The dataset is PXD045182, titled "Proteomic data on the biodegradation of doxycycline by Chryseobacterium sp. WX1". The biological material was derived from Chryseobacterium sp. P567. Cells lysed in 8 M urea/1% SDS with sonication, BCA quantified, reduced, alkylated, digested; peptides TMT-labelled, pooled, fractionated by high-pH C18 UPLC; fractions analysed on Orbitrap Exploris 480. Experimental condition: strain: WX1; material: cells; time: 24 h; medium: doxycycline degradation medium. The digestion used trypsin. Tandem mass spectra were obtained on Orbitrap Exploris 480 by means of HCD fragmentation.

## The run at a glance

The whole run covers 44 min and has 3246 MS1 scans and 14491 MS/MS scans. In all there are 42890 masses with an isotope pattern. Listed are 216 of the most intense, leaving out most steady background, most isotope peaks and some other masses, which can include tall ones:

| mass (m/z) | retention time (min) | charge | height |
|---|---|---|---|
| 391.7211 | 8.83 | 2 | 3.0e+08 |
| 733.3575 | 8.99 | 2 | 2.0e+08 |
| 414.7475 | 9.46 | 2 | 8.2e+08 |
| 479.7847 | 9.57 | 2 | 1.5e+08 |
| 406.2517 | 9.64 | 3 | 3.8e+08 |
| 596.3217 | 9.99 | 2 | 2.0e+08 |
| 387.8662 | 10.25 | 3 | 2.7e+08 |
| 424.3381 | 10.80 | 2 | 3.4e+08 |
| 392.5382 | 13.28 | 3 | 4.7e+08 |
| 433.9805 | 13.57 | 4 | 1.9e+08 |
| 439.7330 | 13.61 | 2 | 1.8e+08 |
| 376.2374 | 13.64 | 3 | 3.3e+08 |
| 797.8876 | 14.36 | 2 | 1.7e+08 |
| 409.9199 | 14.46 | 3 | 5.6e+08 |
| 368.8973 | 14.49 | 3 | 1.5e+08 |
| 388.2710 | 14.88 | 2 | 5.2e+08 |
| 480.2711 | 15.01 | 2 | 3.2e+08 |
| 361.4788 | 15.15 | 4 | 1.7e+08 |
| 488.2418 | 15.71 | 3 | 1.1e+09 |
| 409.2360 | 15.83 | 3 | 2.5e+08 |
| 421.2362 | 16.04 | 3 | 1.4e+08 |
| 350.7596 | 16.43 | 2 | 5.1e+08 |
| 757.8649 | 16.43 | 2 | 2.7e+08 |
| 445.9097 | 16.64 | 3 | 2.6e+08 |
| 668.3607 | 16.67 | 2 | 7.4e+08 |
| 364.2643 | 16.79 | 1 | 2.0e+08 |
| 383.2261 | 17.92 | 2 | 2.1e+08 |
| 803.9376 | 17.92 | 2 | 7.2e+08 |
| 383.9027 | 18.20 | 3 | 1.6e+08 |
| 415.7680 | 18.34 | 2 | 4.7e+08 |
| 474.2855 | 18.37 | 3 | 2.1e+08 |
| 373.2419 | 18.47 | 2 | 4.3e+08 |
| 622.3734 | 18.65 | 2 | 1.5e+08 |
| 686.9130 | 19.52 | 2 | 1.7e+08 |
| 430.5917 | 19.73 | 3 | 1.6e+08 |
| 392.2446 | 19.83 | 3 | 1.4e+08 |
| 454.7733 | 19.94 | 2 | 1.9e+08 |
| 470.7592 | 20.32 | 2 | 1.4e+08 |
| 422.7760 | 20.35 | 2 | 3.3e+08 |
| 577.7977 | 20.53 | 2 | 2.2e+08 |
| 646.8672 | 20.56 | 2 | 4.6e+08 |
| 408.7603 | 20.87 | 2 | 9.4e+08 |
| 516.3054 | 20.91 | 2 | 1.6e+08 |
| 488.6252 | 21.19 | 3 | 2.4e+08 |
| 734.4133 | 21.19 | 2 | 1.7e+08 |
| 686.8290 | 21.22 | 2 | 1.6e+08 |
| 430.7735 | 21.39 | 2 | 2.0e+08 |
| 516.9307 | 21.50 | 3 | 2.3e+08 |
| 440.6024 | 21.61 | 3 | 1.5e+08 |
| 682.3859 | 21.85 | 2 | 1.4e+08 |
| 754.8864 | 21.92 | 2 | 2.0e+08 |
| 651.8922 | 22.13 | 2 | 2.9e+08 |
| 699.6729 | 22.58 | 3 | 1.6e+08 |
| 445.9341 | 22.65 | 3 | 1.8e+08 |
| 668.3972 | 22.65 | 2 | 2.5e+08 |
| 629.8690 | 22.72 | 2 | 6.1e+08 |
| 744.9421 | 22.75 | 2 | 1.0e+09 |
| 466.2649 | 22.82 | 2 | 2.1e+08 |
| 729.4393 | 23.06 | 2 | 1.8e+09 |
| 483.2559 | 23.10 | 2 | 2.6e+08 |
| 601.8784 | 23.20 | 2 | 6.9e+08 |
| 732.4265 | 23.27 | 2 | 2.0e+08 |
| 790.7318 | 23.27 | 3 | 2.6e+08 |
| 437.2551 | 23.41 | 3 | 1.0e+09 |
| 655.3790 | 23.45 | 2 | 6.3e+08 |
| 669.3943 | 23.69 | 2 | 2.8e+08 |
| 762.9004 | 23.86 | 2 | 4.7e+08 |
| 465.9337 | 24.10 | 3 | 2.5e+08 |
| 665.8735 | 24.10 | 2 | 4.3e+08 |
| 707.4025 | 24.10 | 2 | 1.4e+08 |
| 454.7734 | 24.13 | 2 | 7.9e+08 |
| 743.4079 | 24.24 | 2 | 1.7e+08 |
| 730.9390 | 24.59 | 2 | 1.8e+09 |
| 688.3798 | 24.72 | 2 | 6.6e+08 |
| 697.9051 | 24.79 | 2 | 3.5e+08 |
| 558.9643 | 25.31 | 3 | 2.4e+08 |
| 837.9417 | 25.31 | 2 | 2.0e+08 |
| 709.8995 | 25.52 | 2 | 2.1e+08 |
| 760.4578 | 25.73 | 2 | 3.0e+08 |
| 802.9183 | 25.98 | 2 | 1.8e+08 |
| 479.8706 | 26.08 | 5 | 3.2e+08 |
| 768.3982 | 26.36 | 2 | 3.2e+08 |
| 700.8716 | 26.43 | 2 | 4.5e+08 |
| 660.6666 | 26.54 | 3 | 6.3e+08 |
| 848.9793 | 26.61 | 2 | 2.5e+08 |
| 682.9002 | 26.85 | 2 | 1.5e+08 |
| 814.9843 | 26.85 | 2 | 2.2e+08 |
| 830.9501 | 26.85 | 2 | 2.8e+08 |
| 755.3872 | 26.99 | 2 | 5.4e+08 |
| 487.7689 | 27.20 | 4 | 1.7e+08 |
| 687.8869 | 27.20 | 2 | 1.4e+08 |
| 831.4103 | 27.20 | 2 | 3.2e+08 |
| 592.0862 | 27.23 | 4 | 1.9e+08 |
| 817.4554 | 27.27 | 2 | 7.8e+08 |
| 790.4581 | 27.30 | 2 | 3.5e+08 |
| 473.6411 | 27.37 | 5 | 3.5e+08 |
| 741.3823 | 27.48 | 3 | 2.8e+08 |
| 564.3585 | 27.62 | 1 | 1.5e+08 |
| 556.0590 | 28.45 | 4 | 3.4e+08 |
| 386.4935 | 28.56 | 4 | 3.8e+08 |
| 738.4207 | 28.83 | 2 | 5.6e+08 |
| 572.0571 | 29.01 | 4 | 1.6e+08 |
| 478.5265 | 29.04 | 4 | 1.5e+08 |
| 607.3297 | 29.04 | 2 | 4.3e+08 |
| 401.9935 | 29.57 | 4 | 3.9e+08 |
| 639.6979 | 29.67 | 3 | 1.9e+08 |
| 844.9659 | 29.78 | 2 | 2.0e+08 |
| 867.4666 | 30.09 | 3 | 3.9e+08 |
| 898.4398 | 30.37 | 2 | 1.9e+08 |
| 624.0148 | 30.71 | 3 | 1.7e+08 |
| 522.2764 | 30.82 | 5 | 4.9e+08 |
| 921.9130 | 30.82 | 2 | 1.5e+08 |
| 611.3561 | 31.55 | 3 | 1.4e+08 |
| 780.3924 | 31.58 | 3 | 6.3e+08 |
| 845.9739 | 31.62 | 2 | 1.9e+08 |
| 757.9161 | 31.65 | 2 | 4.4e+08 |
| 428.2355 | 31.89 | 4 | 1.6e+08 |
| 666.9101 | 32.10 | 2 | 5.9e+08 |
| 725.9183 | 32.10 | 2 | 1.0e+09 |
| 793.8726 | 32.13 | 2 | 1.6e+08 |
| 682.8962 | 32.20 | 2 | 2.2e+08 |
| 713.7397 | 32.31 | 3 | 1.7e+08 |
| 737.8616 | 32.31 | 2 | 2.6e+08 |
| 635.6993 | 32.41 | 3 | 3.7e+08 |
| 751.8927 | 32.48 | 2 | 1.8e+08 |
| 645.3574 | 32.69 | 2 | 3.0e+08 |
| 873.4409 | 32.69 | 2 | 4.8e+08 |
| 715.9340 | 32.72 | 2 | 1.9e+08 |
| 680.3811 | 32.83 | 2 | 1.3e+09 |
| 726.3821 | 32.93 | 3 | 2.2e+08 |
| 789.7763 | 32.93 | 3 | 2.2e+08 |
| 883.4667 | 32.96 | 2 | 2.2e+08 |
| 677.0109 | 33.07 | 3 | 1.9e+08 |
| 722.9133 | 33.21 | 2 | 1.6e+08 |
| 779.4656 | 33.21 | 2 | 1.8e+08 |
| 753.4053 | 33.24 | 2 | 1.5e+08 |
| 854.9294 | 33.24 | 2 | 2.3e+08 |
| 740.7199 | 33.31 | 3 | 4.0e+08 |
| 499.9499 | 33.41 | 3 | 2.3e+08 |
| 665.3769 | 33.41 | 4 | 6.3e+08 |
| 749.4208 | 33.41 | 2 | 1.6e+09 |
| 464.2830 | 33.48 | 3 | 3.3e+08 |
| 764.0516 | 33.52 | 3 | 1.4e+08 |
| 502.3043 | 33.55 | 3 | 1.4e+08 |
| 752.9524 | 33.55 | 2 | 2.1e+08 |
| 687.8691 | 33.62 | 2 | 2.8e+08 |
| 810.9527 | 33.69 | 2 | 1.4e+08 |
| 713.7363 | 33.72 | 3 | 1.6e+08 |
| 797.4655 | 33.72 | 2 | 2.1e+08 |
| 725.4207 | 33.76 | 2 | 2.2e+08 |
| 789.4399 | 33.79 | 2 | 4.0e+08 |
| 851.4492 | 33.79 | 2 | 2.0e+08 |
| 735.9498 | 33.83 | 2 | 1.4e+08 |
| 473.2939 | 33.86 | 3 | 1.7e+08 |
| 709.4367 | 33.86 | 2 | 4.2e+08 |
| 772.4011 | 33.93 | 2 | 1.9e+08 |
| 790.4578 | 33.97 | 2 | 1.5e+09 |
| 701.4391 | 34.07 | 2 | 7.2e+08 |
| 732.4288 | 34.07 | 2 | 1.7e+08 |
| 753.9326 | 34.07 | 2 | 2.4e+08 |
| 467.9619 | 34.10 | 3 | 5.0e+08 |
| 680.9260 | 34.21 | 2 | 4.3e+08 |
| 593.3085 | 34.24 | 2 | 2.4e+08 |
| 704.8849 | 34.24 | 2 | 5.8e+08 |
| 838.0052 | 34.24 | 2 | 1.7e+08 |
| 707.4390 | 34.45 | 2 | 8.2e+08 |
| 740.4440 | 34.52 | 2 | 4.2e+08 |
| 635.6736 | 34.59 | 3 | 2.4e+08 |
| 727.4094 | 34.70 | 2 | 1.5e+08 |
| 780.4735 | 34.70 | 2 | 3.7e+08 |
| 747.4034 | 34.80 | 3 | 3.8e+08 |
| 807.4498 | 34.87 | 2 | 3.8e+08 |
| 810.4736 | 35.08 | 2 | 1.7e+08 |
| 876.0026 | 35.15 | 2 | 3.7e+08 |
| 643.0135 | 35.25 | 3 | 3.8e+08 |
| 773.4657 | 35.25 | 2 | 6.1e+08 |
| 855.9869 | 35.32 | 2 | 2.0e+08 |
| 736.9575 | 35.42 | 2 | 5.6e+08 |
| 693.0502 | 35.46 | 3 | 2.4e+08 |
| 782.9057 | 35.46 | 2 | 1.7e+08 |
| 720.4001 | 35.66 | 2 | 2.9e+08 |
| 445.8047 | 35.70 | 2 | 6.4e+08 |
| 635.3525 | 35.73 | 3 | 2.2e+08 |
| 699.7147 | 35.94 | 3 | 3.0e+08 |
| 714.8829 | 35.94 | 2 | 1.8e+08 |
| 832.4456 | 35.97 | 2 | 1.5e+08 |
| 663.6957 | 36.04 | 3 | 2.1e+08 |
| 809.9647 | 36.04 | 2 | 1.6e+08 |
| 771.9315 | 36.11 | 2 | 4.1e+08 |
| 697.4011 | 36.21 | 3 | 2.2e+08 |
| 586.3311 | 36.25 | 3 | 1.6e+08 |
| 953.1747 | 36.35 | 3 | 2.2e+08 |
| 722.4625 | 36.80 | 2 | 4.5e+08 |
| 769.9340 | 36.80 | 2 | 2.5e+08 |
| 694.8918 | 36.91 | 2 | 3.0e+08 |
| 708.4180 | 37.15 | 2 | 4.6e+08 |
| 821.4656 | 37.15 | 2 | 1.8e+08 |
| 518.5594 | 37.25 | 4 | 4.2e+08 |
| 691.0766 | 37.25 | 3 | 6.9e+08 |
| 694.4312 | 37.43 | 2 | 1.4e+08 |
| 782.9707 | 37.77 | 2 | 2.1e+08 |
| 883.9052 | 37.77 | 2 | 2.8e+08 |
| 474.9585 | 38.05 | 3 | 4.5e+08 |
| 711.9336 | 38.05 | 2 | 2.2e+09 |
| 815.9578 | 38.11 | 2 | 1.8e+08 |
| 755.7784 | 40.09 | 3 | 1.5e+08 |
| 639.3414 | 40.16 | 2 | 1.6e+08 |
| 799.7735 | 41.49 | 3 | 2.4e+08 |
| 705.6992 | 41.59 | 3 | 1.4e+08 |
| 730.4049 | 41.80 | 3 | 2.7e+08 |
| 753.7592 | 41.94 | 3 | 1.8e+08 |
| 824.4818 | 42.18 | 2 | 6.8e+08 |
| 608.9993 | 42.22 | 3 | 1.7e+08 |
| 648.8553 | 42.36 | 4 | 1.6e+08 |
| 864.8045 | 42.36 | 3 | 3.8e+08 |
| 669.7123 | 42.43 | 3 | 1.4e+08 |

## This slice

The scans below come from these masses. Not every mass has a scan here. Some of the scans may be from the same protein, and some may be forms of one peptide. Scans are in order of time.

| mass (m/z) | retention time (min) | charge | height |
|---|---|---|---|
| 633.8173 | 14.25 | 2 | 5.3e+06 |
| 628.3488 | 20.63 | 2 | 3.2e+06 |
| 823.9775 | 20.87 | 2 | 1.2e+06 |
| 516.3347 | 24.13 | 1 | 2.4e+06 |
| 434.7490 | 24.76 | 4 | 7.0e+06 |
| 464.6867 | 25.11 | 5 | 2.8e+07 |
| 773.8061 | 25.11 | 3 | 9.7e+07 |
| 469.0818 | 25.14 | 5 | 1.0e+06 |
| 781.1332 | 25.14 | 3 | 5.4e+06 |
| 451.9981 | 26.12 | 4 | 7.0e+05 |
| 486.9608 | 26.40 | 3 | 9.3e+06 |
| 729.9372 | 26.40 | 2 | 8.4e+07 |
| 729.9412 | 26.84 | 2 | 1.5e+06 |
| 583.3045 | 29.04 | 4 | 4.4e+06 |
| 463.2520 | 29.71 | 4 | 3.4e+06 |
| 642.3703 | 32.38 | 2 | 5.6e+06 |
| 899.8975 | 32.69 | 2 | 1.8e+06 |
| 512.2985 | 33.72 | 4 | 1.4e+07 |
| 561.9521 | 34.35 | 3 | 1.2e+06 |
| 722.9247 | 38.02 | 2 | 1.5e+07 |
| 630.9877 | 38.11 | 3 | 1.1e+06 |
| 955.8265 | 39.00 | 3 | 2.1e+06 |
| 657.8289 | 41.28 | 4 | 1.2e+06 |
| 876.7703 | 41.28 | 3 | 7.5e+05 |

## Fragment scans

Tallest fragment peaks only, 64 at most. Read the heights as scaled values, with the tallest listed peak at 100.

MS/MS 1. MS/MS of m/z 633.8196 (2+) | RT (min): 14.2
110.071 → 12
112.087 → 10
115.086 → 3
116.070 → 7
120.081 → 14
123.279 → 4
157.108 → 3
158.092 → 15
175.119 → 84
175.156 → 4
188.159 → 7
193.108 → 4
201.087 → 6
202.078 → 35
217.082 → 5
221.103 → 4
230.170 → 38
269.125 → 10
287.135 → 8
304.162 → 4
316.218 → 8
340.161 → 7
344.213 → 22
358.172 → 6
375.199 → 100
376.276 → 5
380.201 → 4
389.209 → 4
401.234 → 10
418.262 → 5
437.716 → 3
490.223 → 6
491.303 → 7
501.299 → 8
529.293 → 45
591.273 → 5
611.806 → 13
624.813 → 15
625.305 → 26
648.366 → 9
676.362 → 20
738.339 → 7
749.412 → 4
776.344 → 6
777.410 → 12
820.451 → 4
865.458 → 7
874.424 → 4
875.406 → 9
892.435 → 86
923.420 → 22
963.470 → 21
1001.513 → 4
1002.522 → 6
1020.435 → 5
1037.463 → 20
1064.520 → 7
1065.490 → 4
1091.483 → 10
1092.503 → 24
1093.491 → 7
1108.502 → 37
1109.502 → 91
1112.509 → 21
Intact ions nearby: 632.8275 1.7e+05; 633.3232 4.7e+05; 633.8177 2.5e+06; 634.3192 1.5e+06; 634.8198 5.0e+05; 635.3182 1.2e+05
Top candidate: [TMT6plex]-NGQFTDAER [firm, 98%]
From: T9SS type A sorting domain-containing protein (EU348_02120, A0A411DI76, Chryseobacterium indologenes)
Fragment matches:
m/z 375.199: y3
m/z 892.435: b6
m/z 175.119: y1
m/z 529.293: b3
m/z 230.170: intact tag
m/z 625.305: prec-NH3 2+
m/z 344.213: b1
m/z 923.420: y8
m/z 963.470: b7
m/z 676.362: b4
m/z 158.092: y1-NH3
m/z 624.813: prec-H2O 2+
m/z 120.081: imm F
m/z 777.410: b5
m/z 112.087: imm R-NH3
m/z 401.234: b2
m/z 648.366: a4
m/z 875.406: b6-NH3
m/z 316.218: a1
m/z 501.299: a3
m/z 287.135: y2-NH3
m/z 738.339: y6
m/z 358.172: y3-NH3
m/z 490.223: y4
m/z 201.087: int. AE
m/z 591.273: y5
m/z 217.082: int. TD
m/z 304.162: y2
m/z 874.424: b6-H2O
m/z 749.412: a5
m/z 157.108: y1-H2O

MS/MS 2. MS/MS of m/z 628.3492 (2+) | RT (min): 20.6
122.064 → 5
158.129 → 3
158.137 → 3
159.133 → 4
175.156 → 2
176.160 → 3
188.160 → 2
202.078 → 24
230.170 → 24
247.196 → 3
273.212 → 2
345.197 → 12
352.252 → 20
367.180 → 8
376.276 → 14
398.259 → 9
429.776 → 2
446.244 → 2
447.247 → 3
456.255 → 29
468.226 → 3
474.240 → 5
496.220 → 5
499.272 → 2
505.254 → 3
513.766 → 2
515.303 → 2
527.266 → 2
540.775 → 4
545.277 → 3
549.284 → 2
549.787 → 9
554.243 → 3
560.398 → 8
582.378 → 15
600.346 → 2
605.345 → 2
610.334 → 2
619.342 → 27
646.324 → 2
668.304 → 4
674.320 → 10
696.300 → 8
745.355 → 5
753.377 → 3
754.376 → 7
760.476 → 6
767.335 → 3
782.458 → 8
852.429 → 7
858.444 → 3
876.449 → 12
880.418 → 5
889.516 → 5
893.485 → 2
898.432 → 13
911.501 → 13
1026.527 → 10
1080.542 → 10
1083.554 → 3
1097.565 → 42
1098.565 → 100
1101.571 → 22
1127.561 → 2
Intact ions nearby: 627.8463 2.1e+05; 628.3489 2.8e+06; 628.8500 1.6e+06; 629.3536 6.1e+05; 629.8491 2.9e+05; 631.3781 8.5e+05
Top candidate: [TMT6plex]-DEAEALK[TMT6plex] plus a sodium ion in place of a proton (+21.982 Da), site not determined [good, 90%]
From: Large ribosomal subunit protein bL12 (rplL, A0A1Z3W4W9, Chryseobacterium indologenes)
Fragment matches:
m/z 456.255: y6 2+
m/z 619.342: prec-H2O 2+
m/z 230.170: intact tag
m/z 376.276: y1
m/z 911.501: y6
m/z 345.197: b1
m/z 696.300: b4
m/z 782.458: y5
m/z 560.398: y3
m/z 852.429: a6
m/z 880.418: b6
m/z 474.240: b2
m/z 668.304: a4
m/z 447.247: y6-H2O 2+
m/z 545.277: b3
m/z 767.335: b5
m/z 527.266: b3-H2O
m/z 446.244: a2
m/z 893.485: y6-H2O

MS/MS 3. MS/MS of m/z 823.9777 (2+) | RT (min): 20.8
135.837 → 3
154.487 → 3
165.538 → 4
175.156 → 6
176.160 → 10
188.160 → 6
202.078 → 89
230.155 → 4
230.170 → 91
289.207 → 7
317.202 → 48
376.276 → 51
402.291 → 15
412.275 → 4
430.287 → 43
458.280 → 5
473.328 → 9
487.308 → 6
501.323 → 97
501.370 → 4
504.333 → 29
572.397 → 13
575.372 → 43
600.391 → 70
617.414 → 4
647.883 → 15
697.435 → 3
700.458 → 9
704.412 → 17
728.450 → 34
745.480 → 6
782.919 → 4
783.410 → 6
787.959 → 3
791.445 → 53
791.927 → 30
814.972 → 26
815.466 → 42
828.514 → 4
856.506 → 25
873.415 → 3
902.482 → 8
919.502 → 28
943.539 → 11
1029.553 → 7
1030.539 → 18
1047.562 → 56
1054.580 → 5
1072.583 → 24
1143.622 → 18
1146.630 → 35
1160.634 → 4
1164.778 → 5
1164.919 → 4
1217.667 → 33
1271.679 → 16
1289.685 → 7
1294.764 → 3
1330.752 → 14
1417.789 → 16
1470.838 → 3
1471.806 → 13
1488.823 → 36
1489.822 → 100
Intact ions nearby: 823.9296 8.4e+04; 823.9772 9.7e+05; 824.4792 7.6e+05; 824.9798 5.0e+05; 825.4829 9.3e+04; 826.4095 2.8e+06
Top candidate: [TMT6plex]-SLAVQQSEAQK[TMT6plex] [firm, 99%]
From: TolC family protein (EU348_18555, A0A411DRT3, Chryseobacterium indologenes)
Fragment matches:
m/z 501.323: b3
m/z 230.170: intact tag
m/z 600.391: b4
m/z 1047.562: y7
m/z 791.445: y5
m/z 376.276: y1
m/z 317.202: b1
m/z 575.372: y3
m/z 430.287: b2
m/z 815.466: prec-NH3 2+
m/z 1146.630: y8
m/z 728.450: b5
m/z 1217.667: y9
m/z 504.333: y2
m/z 919.502: y6
m/z 814.972: prec-H2O 2+
m/z 856.506: b6
m/z 1072.583: b8
m/z 1030.539: y7-NH3
m/z 1143.622: b9
m/z 704.412: y4
m/z 1271.679: b10
m/z 402.291: a2
m/z 1330.752: y10
m/z 572.397: a4
m/z 943.539: b7
m/z 473.328: a3
m/z 700.458: a5
m/z 902.482: y6-NH3
m/z 289.207: a1
m/z 1029.553: y7-H2O
m/z 487.308: y2-NH3
m/z 1054.580: b8-H2O
m/z 828.514: a6
m/z 412.275: b2-H2O

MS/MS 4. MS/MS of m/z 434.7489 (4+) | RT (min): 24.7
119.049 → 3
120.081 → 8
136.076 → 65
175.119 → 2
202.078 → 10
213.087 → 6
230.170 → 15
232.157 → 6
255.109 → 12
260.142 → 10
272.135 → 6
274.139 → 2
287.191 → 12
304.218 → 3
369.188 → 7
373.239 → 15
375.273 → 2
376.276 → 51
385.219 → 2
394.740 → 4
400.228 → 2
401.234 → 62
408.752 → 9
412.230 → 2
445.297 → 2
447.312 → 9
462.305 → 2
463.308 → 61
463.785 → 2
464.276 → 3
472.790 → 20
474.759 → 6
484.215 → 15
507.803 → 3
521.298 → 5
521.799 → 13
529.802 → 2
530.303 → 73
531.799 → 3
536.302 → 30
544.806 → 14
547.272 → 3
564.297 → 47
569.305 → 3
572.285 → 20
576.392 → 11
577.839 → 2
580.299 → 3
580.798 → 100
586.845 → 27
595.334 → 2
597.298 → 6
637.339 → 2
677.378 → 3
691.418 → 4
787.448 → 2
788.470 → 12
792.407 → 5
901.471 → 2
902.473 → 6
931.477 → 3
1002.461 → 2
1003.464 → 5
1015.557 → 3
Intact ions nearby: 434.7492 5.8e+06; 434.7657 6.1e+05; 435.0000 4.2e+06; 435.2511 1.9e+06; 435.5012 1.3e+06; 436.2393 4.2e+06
Top candidate: [TMT6plex]-GNYLDRPDISK[TMT6plex] [firm, 99%]
From: Carboxypeptidase-like regulatory domain-containing protein (EU348_13725, A0A411DP94, Chryseobacterium indologenes)
Fragment matches:
m/z 580.798: b8 2+
m/z 530.303: y7 2+
m/z 136.076: imm Y
m/z 401.234: b2
m/z 463.308: y2
m/z 376.276: y1
m/z 564.297: b3
m/z 536.302: a3
m/z 586.845: y8 2+
m/z 472.790: y6 2+
m/z 572.285: b8-NH3 2+
m/z 230.170: intact tag
m/z 373.239: a2
m/z 484.215: int. DRPD
m/z 788.470: y5
m/z 287.191: b1
m/z 576.392: y3
m/z 369.188: int. DRP
m/z 232.157: y2 2+
m/z 272.135: int. DR
m/z 474.759: b6 2+
m/z 213.087: int. PD
m/z 792.407: b5
m/z 521.298: y7-H2O 2+
m/z 691.418: y4
m/z 394.740: y5 2+
m/z 464.276: y6-NH3 2+
m/z 547.272: b3-NH3
m/z 931.477: b6-NH3
m/z 677.378: b4
m/z 445.297: y2-H2O
m/z 385.219: int. LDR
m/z 637.339: b9 2+
m/z 577.839: y8-H2O 2+
m/z 463.785: y6-H2O 2+

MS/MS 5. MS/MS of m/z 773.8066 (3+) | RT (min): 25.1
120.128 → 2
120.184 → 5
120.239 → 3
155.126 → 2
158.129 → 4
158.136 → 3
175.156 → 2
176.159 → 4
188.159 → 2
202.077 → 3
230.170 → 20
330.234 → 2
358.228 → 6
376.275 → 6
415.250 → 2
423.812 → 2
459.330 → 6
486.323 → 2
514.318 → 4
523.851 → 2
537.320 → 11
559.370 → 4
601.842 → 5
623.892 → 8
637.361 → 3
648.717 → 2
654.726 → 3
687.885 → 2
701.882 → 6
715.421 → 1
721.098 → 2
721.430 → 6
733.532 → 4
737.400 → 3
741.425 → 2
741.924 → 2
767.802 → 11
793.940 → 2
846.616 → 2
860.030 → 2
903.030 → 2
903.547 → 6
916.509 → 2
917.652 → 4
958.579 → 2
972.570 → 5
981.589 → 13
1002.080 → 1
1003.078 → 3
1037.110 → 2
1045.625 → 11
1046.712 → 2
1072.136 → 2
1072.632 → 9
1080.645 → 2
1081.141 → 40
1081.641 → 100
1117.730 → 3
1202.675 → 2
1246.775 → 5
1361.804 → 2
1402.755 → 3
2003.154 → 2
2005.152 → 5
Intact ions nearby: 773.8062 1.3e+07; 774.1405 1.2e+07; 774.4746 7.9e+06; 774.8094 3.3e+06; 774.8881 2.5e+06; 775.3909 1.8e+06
Top candidate: [TMT6plex]-QGVSK[TMT6plex]DEAEALK[TMT6plex]K[TMT6plex] [firm, 99%]
From: Large ribosomal subunit protein bL12 (rplL, A0A1Z3W4W9, Chryseobacterium indologenes)
Fragment matches:
m/z 230.170: intact tag
m/z 981.589: y12 2+
m/z 537.320: b6 2+
m/z 767.802: prec-H2O 3+
m/z 623.892: y7 2+
m/z 358.228: b1
m/z 459.330: y4 2+
m/z 376.275: y1
m/z 903.547: y10 2+
m/z 701.882: b9 2+
m/z 1246.775: y7
m/z 601.842: b7 2+
m/z 972.570: b12 2+
m/z 917.652: y4
m/z 559.370: y6 2+
m/z 733.532: y2
m/z 514.318: b3
m/z 737.400: b10 2+
m/z 1117.730: y6
m/z 637.361: b8 2+
m/z 1402.755: b9
m/z 846.616: y3
m/z 330.234: a1
m/z 793.940: b11 2+
m/z 1202.675: b7
m/z 860.030: y9 2+
m/z 415.250: b2
m/z 523.851: y5 2+
m/z 486.323: a3
m/z 423.812: y3 2+
m/z 1361.804: y8

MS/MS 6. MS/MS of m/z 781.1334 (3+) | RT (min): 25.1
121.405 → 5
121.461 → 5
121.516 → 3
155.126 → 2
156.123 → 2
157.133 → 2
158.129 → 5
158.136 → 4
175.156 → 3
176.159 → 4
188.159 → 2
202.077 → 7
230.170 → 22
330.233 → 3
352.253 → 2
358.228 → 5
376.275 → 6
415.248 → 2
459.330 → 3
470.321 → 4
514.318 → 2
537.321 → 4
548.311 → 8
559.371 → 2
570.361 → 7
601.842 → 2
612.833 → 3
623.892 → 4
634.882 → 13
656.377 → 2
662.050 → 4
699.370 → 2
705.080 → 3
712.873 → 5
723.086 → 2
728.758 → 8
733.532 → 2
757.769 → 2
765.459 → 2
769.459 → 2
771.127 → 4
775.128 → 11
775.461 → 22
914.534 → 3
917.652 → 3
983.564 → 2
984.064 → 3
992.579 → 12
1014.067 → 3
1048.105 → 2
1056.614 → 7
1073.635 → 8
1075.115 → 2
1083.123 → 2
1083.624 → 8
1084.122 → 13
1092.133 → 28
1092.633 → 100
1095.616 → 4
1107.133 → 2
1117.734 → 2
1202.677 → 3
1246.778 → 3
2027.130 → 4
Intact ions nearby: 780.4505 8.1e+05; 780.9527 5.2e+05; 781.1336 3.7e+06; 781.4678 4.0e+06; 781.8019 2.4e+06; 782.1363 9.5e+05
Relative to scan 5, this peptide measures about 21.98 Da heavier. Shared peaks include scan 5's b3, b6 2+, b7, b7 2+, y1, y2, y4 and y4 2+. Shifted by that mass, divided by the ion's charge: that scan's b9 2+ to 712.873, b12 2+ to 983.564, y6 2+ to 570.361, y7 2+ to 634.882, y10 2+ to 914.534.
Top candidate: [TMT6plex]-QGVSK[TMT6plex]DEAEALK[TMT6plex]K[TMT6plex] plus a sodium ion in place of a proton (+21.982 Da), site not determined [good, 90%]
From: Large ribosomal subunit protein bL12 (rplL, A0A1Z3W4W9, Chryseobacterium indologenes)
Fragment matches:
m/z 775.461: prec-NH3 3+
m/z 230.170: intact tag
m/z 634.882: y7 2+
m/z 992.579: y12 2+
m/z 775.128: prec-H2O 3+
m/z 1073.635: b6
m/z 1056.614: b6-NH3
m/z 570.361: y6 2+
m/z 376.275: y1
m/z 712.873: b9 2+
m/z 358.228: b1
m/z 537.321: b6 2+
m/z 917.652: y4
m/z 914.534: y10 2+
m/z 984.064: y12-NH3 2+
m/z 459.330: y4 2+
m/z 1202.677: b7
m/z 330.233: a1
m/z 983.564: b12 2+
m/z 514.318: b3
m/z 415.248: b2
m/z 601.842: b7 2+
m/z 733.532: y2

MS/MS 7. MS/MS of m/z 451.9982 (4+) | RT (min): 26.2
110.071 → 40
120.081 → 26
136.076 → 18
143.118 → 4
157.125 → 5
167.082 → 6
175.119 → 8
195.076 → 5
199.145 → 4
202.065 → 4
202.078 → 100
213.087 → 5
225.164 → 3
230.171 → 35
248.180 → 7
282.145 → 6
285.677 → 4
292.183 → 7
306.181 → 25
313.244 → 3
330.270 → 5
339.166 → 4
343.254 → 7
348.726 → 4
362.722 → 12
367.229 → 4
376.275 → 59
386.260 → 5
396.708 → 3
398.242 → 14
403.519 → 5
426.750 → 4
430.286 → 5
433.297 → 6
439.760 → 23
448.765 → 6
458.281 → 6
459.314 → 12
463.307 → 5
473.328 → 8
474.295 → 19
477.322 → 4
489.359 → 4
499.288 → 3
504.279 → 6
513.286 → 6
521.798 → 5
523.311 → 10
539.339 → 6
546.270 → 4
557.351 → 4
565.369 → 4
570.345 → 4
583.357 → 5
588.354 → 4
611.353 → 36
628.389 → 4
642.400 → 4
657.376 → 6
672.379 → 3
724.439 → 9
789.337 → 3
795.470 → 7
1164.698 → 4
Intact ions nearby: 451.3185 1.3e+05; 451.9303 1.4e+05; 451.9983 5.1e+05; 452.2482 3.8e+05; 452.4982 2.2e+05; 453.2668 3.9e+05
Top candidate: [TMT6plex]-LMHIATEQEM[Oxidation]K[TMT6plex] [firm, 99%]
From: M1 family peptidase (EU348_19955, A0A411DSI4, Chryseobacterium indologenes)
Fragment matches:
m/z 376.275: y1
m/z 110.071: imm H
m/z 611.353: b3
m/z 230.171: intact tag
m/z 306.181: b3 2+
m/z 439.760: b6-H2O 2+
m/z 474.295: b2
m/z 398.242: b5 2+
m/z 459.314: y2-CH4SO
m/z 362.722: b4 2+
m/z 523.311: y2
m/z 724.439: b4
m/z 343.254: b1
m/z 795.470: b5
m/z 448.765: b6 2+
m/z 513.286: b7 2+
m/z 504.279: b7-H2O 2+
m/z 583.357: a3
m/z 588.354: y3-CH4SO

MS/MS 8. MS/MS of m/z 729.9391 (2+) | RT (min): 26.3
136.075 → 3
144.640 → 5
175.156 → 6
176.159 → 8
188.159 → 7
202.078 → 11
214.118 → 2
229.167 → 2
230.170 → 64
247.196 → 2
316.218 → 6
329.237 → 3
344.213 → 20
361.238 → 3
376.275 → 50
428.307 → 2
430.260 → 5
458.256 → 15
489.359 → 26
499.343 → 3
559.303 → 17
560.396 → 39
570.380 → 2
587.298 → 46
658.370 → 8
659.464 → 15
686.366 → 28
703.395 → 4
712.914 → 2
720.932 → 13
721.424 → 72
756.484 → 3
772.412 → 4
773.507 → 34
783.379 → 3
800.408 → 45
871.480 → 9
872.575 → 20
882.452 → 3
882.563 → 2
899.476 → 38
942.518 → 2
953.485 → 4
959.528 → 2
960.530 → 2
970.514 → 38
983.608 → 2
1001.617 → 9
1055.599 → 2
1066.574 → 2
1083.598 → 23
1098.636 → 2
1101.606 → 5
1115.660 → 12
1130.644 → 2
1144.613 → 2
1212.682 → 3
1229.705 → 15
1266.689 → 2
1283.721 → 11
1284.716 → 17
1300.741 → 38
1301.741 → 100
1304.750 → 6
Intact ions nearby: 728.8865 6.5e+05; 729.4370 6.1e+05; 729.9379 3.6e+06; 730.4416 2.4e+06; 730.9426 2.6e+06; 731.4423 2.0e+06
Top candidate: [TMT6plex]-NNEVNVALK[TMT6plex] [firm, 99%]
From: TolC family protein (EU348_18555, A0A411DRT3, Chryseobacterium indologenes)
Fragment matches:
m/z 721.424: prec-NH3 2+
m/z 230.170: intact tag
m/z 376.275: y1
m/z 587.298: b3
m/z 800.408: b5
m/z 560.396: y3
m/z 970.514: b7
m/z 899.476: b6
m/z 773.507: y5
m/z 686.366: b4
m/z 489.359: y2
m/z 1083.598: b8
m/z 872.575: y6
m/z 344.213: b1
m/z 559.303: a3
m/z 659.464: y4
m/z 458.256: b2
m/z 720.932: prec-H2O 2+
m/z 1115.660: y8
m/z 871.480: a6
m/z 1001.617: y7
m/z 658.370: a4
m/z 316.218: a1
m/z 430.260: a2
m/z 772.412: a5
m/z 953.485: b7-NH3
m/z 783.379: b5-NH3
m/z 882.452: b6-NH3
m/z 756.484: y5-NH3
m/z 1055.599: a8
m/z 1066.574: b8-NH3
m/z 214.118: int. VN
m/z 942.518: a7
m/z 983.608: y7-H2O
m/z 1098.636: y8-NH3

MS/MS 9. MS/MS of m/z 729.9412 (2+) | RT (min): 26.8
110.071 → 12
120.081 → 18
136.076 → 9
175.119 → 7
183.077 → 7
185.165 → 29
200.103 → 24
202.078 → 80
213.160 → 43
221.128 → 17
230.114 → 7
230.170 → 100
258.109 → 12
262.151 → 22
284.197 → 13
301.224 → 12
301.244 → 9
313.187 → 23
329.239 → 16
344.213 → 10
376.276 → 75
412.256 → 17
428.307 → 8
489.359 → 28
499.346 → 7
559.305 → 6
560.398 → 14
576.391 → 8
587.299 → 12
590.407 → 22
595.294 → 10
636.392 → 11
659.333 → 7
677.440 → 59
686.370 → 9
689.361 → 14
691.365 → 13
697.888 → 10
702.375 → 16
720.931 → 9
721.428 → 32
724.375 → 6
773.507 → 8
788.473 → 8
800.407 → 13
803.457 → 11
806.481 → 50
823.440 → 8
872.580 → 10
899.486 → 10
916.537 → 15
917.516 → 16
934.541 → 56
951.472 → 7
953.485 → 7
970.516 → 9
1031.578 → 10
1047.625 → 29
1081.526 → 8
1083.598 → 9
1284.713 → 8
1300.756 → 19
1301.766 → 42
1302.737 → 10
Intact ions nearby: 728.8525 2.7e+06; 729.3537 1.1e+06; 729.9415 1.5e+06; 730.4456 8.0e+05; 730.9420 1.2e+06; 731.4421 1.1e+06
The same precursor as scan 8. Recurring here: that scan's b6, b7, b8, y1, y2, y3, y5 and y6.
Top candidate: [TMT6plex]-NNEVNVALK[TMT6plex] [good, 90%]
From: TolC family protein (EU348_18555, A0A411DRT3, Chryseobacterium indologenes)
Fragment matches:
m/z 230.170: intact tag
m/z 376.276: y1
m/z 721.428: prec-NH3 2+
m/z 489.359: y2
m/z 313.187: int. VNV
m/z 560.398: y3
m/z 284.197: int. VAL
m/z 800.407: b5
m/z 587.299: b3
m/z 344.213: b1
m/z 872.580: y6
m/z 899.486: b6
m/z 970.516: b7
m/z 686.370: b4
m/z 720.931: prec-H2O 2+
m/z 1083.598: b8
m/z 773.507: y5
m/z 953.485: b7-NH3
m/z 559.305: a3

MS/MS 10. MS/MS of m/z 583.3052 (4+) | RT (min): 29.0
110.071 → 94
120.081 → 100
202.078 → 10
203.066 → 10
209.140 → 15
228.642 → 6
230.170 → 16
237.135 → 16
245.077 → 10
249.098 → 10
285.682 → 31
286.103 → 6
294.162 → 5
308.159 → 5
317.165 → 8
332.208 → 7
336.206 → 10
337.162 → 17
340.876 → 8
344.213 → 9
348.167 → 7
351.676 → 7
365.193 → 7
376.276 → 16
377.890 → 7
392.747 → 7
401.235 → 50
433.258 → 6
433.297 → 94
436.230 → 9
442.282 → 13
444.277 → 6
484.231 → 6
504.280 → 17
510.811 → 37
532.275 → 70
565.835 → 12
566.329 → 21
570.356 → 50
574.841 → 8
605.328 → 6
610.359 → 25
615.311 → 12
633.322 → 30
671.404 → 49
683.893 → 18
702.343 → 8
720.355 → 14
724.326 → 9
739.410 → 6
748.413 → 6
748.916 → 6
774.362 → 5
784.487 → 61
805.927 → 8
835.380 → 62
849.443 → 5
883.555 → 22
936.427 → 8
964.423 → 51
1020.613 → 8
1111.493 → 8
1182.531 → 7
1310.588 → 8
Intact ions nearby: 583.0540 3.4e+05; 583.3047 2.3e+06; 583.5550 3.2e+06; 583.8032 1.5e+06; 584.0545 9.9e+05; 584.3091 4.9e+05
Top candidate: unknown

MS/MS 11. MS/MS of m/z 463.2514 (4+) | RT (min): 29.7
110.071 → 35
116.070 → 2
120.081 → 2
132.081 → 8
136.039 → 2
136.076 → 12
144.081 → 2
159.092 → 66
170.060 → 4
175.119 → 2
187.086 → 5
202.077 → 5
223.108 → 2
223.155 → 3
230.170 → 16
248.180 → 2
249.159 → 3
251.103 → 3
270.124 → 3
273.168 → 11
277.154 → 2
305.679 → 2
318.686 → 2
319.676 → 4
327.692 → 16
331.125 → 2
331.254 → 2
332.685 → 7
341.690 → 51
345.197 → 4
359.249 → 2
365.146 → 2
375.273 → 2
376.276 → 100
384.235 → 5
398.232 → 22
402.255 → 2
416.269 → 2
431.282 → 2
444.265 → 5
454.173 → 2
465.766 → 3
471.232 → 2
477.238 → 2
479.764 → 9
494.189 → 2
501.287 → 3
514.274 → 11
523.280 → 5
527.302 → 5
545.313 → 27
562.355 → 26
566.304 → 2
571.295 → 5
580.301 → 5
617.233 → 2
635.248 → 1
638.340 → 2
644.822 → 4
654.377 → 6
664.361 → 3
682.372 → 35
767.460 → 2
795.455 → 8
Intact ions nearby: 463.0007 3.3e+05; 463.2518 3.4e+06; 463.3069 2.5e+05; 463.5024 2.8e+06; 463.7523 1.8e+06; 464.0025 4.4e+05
Top candidate: [TMT6plex]-DVTHIYSNEWK[TMT6plex] [firm, 99%]
From: TetR/AcrR family transcriptional regulator (EG352_17935, A0A1Z3W7V5, Chryseobacterium indologenes)
Fragment matches:
m/z 376.276: y1
m/z 159.092: imm W
m/z 341.690: b4 2+
m/z 682.372: b4
m/z 110.071: imm H
m/z 545.313: b3
m/z 562.355: y2
m/z 398.232: b5 2+
m/z 230.170: intact tag
m/z 136.076: imm Y
m/z 273.168: y2-NH3 2+
m/z 514.274: b7-H2O 2+
m/z 479.764: b6 2+
m/z 795.455: b5
m/z 332.685: b4-H2O 2+
m/z 654.377: a4
m/z 444.265: b2
m/z 571.295: b8-H2O 2+
m/z 580.301: b8 2+
m/z 523.280: b7 2+
m/z 527.302: b3-H2O
m/z 644.822: b9 2+
m/z 345.197: b1
m/z 664.361: b4-H2O
m/z 249.159: int. IY-CO
m/z 251.103: int. YS
m/z 359.249: y1-NH3
m/z 365.146: int. YSN
m/z 416.269: a2
m/z 767.460: a5
m/z 277.154: int. IY
m/z 494.189: int. YSNE
m/z 331.125: int. SNE
m/z 223.108: int. YS-CO

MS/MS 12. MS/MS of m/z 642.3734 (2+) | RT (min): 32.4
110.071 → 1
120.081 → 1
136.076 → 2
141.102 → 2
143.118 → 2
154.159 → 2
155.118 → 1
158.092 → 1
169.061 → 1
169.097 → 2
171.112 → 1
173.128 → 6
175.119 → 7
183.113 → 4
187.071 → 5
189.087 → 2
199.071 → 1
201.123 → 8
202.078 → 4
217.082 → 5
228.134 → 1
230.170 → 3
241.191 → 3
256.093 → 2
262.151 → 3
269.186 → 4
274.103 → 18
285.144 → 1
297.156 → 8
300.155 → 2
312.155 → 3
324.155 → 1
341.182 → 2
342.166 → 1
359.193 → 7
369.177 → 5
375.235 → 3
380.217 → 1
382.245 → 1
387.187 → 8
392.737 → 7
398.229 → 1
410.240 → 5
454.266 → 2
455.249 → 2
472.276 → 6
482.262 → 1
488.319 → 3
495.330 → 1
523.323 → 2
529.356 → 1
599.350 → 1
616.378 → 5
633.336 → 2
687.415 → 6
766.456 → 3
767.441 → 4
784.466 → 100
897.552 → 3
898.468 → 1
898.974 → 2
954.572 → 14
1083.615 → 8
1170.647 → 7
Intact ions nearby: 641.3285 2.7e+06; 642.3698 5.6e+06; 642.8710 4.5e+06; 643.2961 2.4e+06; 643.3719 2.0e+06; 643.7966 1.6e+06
Top candidate: LSEGLPAQLLSR [good, 90%]
From: TolC family protein (EU348_18555, A0A411DRT3, Chryseobacterium indologenes)
Fragment matches:
m/z 784.466: y7
m/z 274.103: int. SEG
m/z 954.572: y9
m/z 297.156: int. PAQ
m/z 1083.615: y10
m/z 387.187: b4
m/z 201.123: b2
m/z 175.119: y1
m/z 359.193: a4
m/z 392.737: y7 2+
m/z 1170.647: y11
m/z 173.128: a2
m/z 687.415: y6
m/z 410.240: int. LPAQ
m/z 217.082: int. SE
m/z 616.378: y5
m/z 187.071: int. EG
m/z 369.177: b4-H2O
m/z 767.441: y7-NH3
m/z 183.113: b2-H2O
m/z 488.319: y4
m/z 375.235: y3
m/z 897.552: y8
m/z 262.151: y2
m/z 312.155: b3-H2O
m/z 766.456: y7-H2O
m/z 143.118: int. GL-CO
m/z 523.323: int. PAQLL
m/z 169.097: int. PA
m/z 256.093: int. SEG-H2O
m/z 141.102: int. PA-CO
m/z 189.087: int. SE-CO
m/z 300.155: int. EGL
m/z 199.071: int. SE-H2O
m/z 599.350: y5-NH3
m/z 482.262: b5-H2O
m/z 171.112: int. GL
m/z 169.061: int. EG-H2O
m/z 158.092: y1-NH3

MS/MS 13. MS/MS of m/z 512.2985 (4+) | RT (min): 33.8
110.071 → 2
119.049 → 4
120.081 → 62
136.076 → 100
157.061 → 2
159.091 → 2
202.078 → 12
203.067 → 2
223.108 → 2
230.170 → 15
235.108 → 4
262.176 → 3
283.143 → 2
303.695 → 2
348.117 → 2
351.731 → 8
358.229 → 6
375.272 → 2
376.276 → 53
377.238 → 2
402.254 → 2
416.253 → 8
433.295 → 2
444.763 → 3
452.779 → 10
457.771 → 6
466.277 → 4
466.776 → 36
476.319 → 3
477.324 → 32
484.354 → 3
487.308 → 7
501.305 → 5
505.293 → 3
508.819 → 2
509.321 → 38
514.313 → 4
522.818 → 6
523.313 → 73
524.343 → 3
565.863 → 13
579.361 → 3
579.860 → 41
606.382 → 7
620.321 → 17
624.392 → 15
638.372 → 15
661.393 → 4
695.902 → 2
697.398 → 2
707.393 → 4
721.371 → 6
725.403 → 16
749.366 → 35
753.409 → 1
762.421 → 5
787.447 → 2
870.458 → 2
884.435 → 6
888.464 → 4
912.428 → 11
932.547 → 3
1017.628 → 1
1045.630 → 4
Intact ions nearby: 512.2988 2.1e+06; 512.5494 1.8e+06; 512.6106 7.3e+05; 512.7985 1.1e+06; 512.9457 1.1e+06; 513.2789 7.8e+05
Top candidate: [TMT6plex]-K[TMT6plex]DETLIYSDFK[TMT6plex] [firm, 99%]
From: Histidine kinase (EU348_11355, A0A411DMZ9, Chryseobacterium indologenes)
Fragment matches:
m/z 136.076: imm Y
m/z 120.081: imm F
m/z 376.276: y1
m/z 579.860: b6 2+
m/z 466.776: b4 2+
m/z 725.403: y4
m/z 638.372: y3
m/z 230.170: intact tag
m/z 416.253: b3 2+
m/z 351.731: b2 2+
m/z 721.371: y10-H2O 2+
m/z 457.771: b4-H2O 2+
m/z 762.421: b9 2+
m/z 661.393: b7 2+
m/z 1045.630: b5
m/z 707.393: y4-H2O
m/z 514.313: b5-H2O 2+
m/z 888.464: y5
m/z 262.176: y2 2+
m/z 932.547: b4
m/z 870.458: y5-H2O
m/z 695.902: b8-H2O 2+
m/z 203.067: int. SD
m/z 1017.628: a5
m/z 753.409: b9-H2O 2+

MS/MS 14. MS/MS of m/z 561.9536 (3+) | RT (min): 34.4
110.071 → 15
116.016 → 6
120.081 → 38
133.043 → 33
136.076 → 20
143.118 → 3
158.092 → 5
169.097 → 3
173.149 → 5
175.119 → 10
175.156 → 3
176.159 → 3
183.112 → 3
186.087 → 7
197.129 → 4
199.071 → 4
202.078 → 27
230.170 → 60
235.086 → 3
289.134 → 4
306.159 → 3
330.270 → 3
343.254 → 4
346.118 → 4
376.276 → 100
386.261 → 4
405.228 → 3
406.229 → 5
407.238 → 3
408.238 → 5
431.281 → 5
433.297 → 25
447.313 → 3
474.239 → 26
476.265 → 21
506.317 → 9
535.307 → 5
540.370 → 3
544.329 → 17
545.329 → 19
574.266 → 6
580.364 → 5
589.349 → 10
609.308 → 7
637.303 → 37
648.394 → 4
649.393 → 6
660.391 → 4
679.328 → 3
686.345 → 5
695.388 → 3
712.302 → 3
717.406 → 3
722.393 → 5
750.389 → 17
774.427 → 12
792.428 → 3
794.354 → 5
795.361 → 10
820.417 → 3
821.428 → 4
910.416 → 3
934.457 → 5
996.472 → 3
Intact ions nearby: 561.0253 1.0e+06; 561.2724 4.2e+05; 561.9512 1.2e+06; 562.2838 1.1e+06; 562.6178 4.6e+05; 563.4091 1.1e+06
Top candidate: [TMT6plex]-EDYLC[Carbamidomethyl]GQIGLMR [firm, 99%]
From: DinB family protein (EU348_09760, A0A411DM56, Chryseobacterium indologenes)
Fragment matches:
m/z 230.170: intact tag
m/z 637.303: b3
m/z 133.043: imm C(cam)
m/z 474.239: b2
m/z 476.265: y4
m/z 136.076: imm Y
m/z 750.389: b4
m/z 774.427: y7
m/z 589.349: y5
m/z 175.119: y1
m/z 609.308: a3
m/z 722.393: a4
m/z 934.457: y8
m/z 158.092: y1-NH3
m/z 289.134: y2-NH3
m/z 346.118: int. C[Carbamidomethyl]GQ
m/z 717.406: y6
m/z 306.159: y2
m/z 910.416: b5

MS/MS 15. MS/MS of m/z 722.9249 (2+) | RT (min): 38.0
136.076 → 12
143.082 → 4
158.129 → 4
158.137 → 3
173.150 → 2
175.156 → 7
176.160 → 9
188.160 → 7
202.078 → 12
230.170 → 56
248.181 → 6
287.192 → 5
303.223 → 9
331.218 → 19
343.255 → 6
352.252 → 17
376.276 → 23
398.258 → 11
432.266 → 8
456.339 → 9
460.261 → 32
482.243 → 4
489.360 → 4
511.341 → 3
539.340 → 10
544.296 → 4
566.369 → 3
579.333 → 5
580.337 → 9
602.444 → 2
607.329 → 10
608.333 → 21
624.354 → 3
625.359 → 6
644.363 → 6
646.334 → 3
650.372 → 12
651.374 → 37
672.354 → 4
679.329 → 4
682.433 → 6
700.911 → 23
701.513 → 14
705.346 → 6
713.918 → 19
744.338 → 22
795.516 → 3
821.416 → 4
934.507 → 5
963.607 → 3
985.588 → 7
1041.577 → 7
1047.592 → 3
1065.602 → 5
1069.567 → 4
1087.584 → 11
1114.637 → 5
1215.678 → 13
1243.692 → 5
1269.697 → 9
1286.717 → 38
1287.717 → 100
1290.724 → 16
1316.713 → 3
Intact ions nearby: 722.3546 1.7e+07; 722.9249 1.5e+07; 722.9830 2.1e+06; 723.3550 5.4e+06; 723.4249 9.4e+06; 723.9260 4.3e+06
Top candidate: [TMT6plex]-TEFDVILK[TMT6plex] with a sodium ion in place of a proton (+21.982 Da) (unlocalised) [good, 90%]
From: Large ribosomal subunit protein bL12 (rplL, A0A1Z3W4W9, Chryseobacterium indologenes)
Fragment matches:
m/z 230.170: intact tag
m/z 460.261: b2
m/z 376.276: y1
m/z 744.338: b4
m/z 331.218: b1
m/z 713.918: prec-H2O 2+
m/z 701.513: y4
m/z 607.329: b3
m/z 303.223: a1
m/z 432.266: a2
m/z 1041.577: a7
m/z 985.588: y6
m/z 1114.637: y7
m/z 579.333: a3
m/z 489.360: y2
m/z 1069.567: b7
m/z 602.444: y3

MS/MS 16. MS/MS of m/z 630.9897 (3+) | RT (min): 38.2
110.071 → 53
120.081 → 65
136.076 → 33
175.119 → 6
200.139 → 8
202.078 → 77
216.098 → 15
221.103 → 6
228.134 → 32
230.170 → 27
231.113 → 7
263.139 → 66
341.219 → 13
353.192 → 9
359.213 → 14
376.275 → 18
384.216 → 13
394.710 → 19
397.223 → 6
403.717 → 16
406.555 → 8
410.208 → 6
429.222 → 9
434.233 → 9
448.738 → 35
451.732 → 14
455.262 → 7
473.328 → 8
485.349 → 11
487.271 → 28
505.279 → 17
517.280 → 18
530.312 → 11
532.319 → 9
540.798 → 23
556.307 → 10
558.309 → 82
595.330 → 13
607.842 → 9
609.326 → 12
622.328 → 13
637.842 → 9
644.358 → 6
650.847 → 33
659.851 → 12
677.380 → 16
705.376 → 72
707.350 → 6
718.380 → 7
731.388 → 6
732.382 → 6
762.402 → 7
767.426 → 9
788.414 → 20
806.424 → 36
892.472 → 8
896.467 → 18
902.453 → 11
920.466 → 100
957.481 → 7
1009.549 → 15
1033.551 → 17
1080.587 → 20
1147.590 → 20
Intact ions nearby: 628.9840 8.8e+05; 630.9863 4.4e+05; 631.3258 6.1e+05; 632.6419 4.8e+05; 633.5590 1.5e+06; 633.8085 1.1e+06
Top candidate: [TMT6plex]-LTADHEIAHTYFPF [firm, 99%]
From: M1 family peptidase (EU348_19955, A0A411DSI4, Chryseobacterium indologenes)
Fragment matches:
m/z 263.139: y2
m/z 120.081: imm F
m/z 110.071: imm H
m/z 448.738: b6 2+
m/z 136.076: imm Y
m/z 650.847: b10-H2O 2+
m/z 230.170: intact tag
m/z 540.798: b8 2+
m/z 1080.587: b8
m/z 896.467: b6
m/z 505.279: b7 2+
m/z 1009.549: b7
m/z 384.216: b5 2+
m/z 609.326: b9 2+
m/z 659.851: b10 2+
m/z 767.426: b5
m/z 732.382: b11-H2O 2+
m/z 410.208: y3

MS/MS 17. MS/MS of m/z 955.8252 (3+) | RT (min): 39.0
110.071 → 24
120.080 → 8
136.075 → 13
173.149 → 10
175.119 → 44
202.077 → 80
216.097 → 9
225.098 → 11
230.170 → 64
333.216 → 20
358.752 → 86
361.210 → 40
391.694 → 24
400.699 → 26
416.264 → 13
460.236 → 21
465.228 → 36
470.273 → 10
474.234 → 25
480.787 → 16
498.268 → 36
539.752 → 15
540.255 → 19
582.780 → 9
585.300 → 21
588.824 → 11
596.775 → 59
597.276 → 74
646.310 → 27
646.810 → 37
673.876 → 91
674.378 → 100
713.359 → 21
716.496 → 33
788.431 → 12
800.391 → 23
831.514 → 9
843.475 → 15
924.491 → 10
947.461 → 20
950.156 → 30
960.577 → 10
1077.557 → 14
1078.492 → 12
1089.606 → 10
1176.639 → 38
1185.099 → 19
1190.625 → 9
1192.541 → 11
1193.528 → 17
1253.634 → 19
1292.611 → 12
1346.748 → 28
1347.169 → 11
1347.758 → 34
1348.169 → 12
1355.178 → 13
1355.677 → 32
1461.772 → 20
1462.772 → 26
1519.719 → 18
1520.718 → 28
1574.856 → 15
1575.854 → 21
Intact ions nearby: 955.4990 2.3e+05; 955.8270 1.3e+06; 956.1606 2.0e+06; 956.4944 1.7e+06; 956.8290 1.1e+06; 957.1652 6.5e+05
Top candidate: [TMT6plex]-M[Oxidation]HSQ[Deamidated]SFIN[Deamidated]VLDGISEEDALK[TMT6plex]R [good, 85%] or [TMT6plex]-MH[Oxidation]SQ[Deamidated]SFIN[Deamidated]VLDGISEEDALK[TMT6plex]R [speculative, 10%]
From: DinB family protein (EU348_09760, A0A411DM56, Chryseobacterium indologenes)
Fragment matches, taking the likeliest candidate:
m/z 674.378: y10 2+ isotope
m/z 673.876: y10 2+
m/z 358.752: y4 2+
m/z 597.276: b8 2+ isotope
m/z 230.170: intact tag
m/z 596.775: b8 2+
m/z 175.119: y1
m/z 1176.639: y8
m/z 646.810: b9 2+ isotope
m/z 1347.758: y10 isotope
m/z 716.496: y4
m/z 950.156: prec-NH3 3+
m/z 1520.718: b11 isotope
m/z 1346.748: y10
m/z 646.310: b9 2+
m/z 1462.772: y11 isotope
m/z 110.071: imm H
m/z 1575.854: y12 isotope
m/z 1461.772: y11
m/z 1519.719: b11
m/z 480.787: y6 2+
m/z 1574.856: y12
m/z 416.264: y5 2+
m/z 1192.541: b8
m/z 588.824: y8 2+
m/z 1089.606: y7
m/z 120.080: imm F

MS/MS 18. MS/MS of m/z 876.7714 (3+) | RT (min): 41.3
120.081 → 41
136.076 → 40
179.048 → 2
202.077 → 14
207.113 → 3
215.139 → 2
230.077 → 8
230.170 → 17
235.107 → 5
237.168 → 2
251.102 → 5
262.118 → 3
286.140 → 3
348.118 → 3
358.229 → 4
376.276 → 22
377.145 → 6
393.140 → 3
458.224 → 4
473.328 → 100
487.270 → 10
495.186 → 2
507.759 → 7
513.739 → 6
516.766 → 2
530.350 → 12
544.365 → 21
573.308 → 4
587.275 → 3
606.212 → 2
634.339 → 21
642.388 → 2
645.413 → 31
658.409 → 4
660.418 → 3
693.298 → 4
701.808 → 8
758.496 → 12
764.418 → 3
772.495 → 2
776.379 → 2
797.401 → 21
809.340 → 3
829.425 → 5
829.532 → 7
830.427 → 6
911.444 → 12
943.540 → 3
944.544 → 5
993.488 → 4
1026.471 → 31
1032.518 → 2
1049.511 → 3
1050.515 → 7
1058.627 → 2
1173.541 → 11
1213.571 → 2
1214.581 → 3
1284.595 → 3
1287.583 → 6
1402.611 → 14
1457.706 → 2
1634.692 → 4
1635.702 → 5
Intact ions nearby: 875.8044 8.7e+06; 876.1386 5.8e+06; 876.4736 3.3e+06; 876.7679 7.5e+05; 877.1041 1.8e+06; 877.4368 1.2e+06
Top candidate: [TMT6plex]-QEFYNDFNDYSFAITAPK[TMT6plex] [firm, 99%]
From: M1 family peptidase (EU348_19955, A0A411DSI4, Chryseobacterium indologenes)
Fragment matches:
m/z 473.328: y2
m/z 120.081: imm F
m/z 136.076: imm Y
m/z 645.413: y4
m/z 1026.471: b6
m/z 376.276: y1
m/z 544.365: y3
m/z 634.339: b3
m/z 797.401: b4
m/z 230.170: intact tag
m/z 1402.611: b9
m/z 911.444: b5
m/z 758.496: y5
m/z 1173.541: b7
m/z 487.270: b2
m/z 230.077: int. ND
m/z 829.532: y6
m/z 1287.583: b8
m/z 377.145: int. NDF
m/z 235.107: int. SF
m/z 1635.702: b11-H2O isotope
m/z 251.102: int. YS
m/z 358.229: b1
m/z 1634.692: b11-H2O
m/z 262.118: int. FN
m/z 207.113: int. SF-CO
m/z 393.140: int. YND
m/z 237.168: y2 2+
m/z 215.139: int. IT

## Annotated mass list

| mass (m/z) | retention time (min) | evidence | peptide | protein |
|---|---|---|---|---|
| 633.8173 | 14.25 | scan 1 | [TMT6plex]-NGQFTDAER | T9SS type A sorting domain-containing protein (A0A411DI76) |
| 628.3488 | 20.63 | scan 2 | [TMT6plex]-DEAEALK[TMT6plex] with a sodium ion in place of a proton (+21.982 Da) (unlocalised) | rplL |
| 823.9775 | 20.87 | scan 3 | [TMT6plex]-SLAVQQSEAQK[TMT6plex] | TolC family protein (A0A411DRT3) |
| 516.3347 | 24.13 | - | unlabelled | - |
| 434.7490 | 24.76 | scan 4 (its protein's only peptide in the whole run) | [TMT6plex]-GNYLDRPDISK[TMT6plex] | Carboxypeptidase-like regulatory domain-containing protein (A0A411DP94) (rests on one peptide) |
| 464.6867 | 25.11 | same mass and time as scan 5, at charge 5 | [TMT6plex]-QGVSK[TMT6plex]DEAEALK[TMT6plex]K[TMT6plex] | rplL |
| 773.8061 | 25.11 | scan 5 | [TMT6plex]-QGVSK[TMT6plex]DEAEALK[TMT6plex]K[TMT6plex] | rplL |
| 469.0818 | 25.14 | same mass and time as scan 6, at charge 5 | [TMT6plex]-QGVSK[TMT6plex]DEAEALK[TMT6plex]K[TMT6plex] plus a sodium ion in place of a proton (+21.982 Da), site not determined | rplL |
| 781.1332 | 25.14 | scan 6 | [TMT6plex]-QGVSK[TMT6plex]DEAEALK[TMT6plex]K[TMT6plex] plus a sodium ion in place of a proton (+21.982 Da), site not determined | rplL |
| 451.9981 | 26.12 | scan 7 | [TMT6plex]-LMHIATEQEM[Oxidation]K[TMT6plex] | M1 family peptidase (A0A411DSI4) |
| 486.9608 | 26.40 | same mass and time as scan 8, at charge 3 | [TMT6plex]-NNEVNVALK[TMT6plex] | TolC family protein (A0A411DRT3) |
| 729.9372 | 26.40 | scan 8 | [TMT6plex]-NNEVNVALK[TMT6plex] | TolC family protein (A0A411DRT3) |
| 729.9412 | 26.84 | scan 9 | [TMT6plex]-NNEVNVALK[TMT6plex] | TolC family protein (A0A411DRT3) |
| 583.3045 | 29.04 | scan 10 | unlabelled | - |
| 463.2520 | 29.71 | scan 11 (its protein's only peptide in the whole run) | [TMT6plex]-DVTHIYSNEWK[TMT6plex] | TetR/AcrR family transcriptional regulator (A0A1Z3W7V5) (rests on one peptide) |
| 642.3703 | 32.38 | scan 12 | LSEGLPAQLLSR | TolC family protein (A0A411DRT3) |
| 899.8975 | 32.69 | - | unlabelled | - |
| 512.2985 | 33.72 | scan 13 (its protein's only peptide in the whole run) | [TMT6plex]-K[TMT6plex]DETLIYSDFK[TMT6plex] | Histidine kinase (A0A411DMZ9) (rests on one peptide) |
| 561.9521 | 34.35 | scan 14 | [TMT6plex]-EDYLC[Carbamidomethyl]GQIGLMR | DinB family protein (A0A411DM56) |
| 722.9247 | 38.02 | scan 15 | [TMT6plex]-TEFDVILK[TMT6plex], carrying a sodium ion in place of a proton (+21.982 Da) at an undetermined site | rplL |
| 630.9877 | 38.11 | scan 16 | [TMT6plex]-LTADHEIAHTYFPF | M1 family peptidase (A0A411DSI4) |
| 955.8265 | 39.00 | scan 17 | [TMT6plex]-M[Oxidation]HSQ[Deamidated]SFIN[Deamidated]VLDGISEEDALK[TMT6plex]R (site uncertain) | DinB family protein (A0A411DM56) |
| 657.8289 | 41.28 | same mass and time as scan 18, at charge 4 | [TMT6plex]-QEFYNDFNDYSFAITAPK[TMT6plex] | M1 family peptidase (A0A411DSI4) |
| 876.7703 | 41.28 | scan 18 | [TMT6plex]-QEFYNDFNDYSFAITAPK[TMT6plex] | M1 family peptidase (A0A411DSI4) |

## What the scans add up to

- Scans 2, 5, 6 and 15: 3 peptides of Large ribosomal subunit protein bL12 (rplL, A0A1Z3W4W9, Chryseobacterium indologenes). These scans cover residues 54-61 and 98-110 of its 122 residues.
- Scans 3, 8, 9 and 12: 3 peptides of TolC family protein (EU348_18555, A0A411DRT3, Chryseobacterium indologenes). These scans cover residues 74-82, 222-232 and 279-290 of its 471 residues.
- Scans 7, 16 and 18: 3 peptides of M1 family peptidase (EU348_19955, A0A411DSI4, Chryseobacterium indologenes). These scans cover residues 203-220, 254-264 and 379-392 of its 621 residues.
- Scans 14 and 17: 2 peptides of DinB family protein (EU348_09760, A0A411DM56, Chryseobacterium indologenes). These scans cover residues 18-38 and 145-156 of its 174 residues.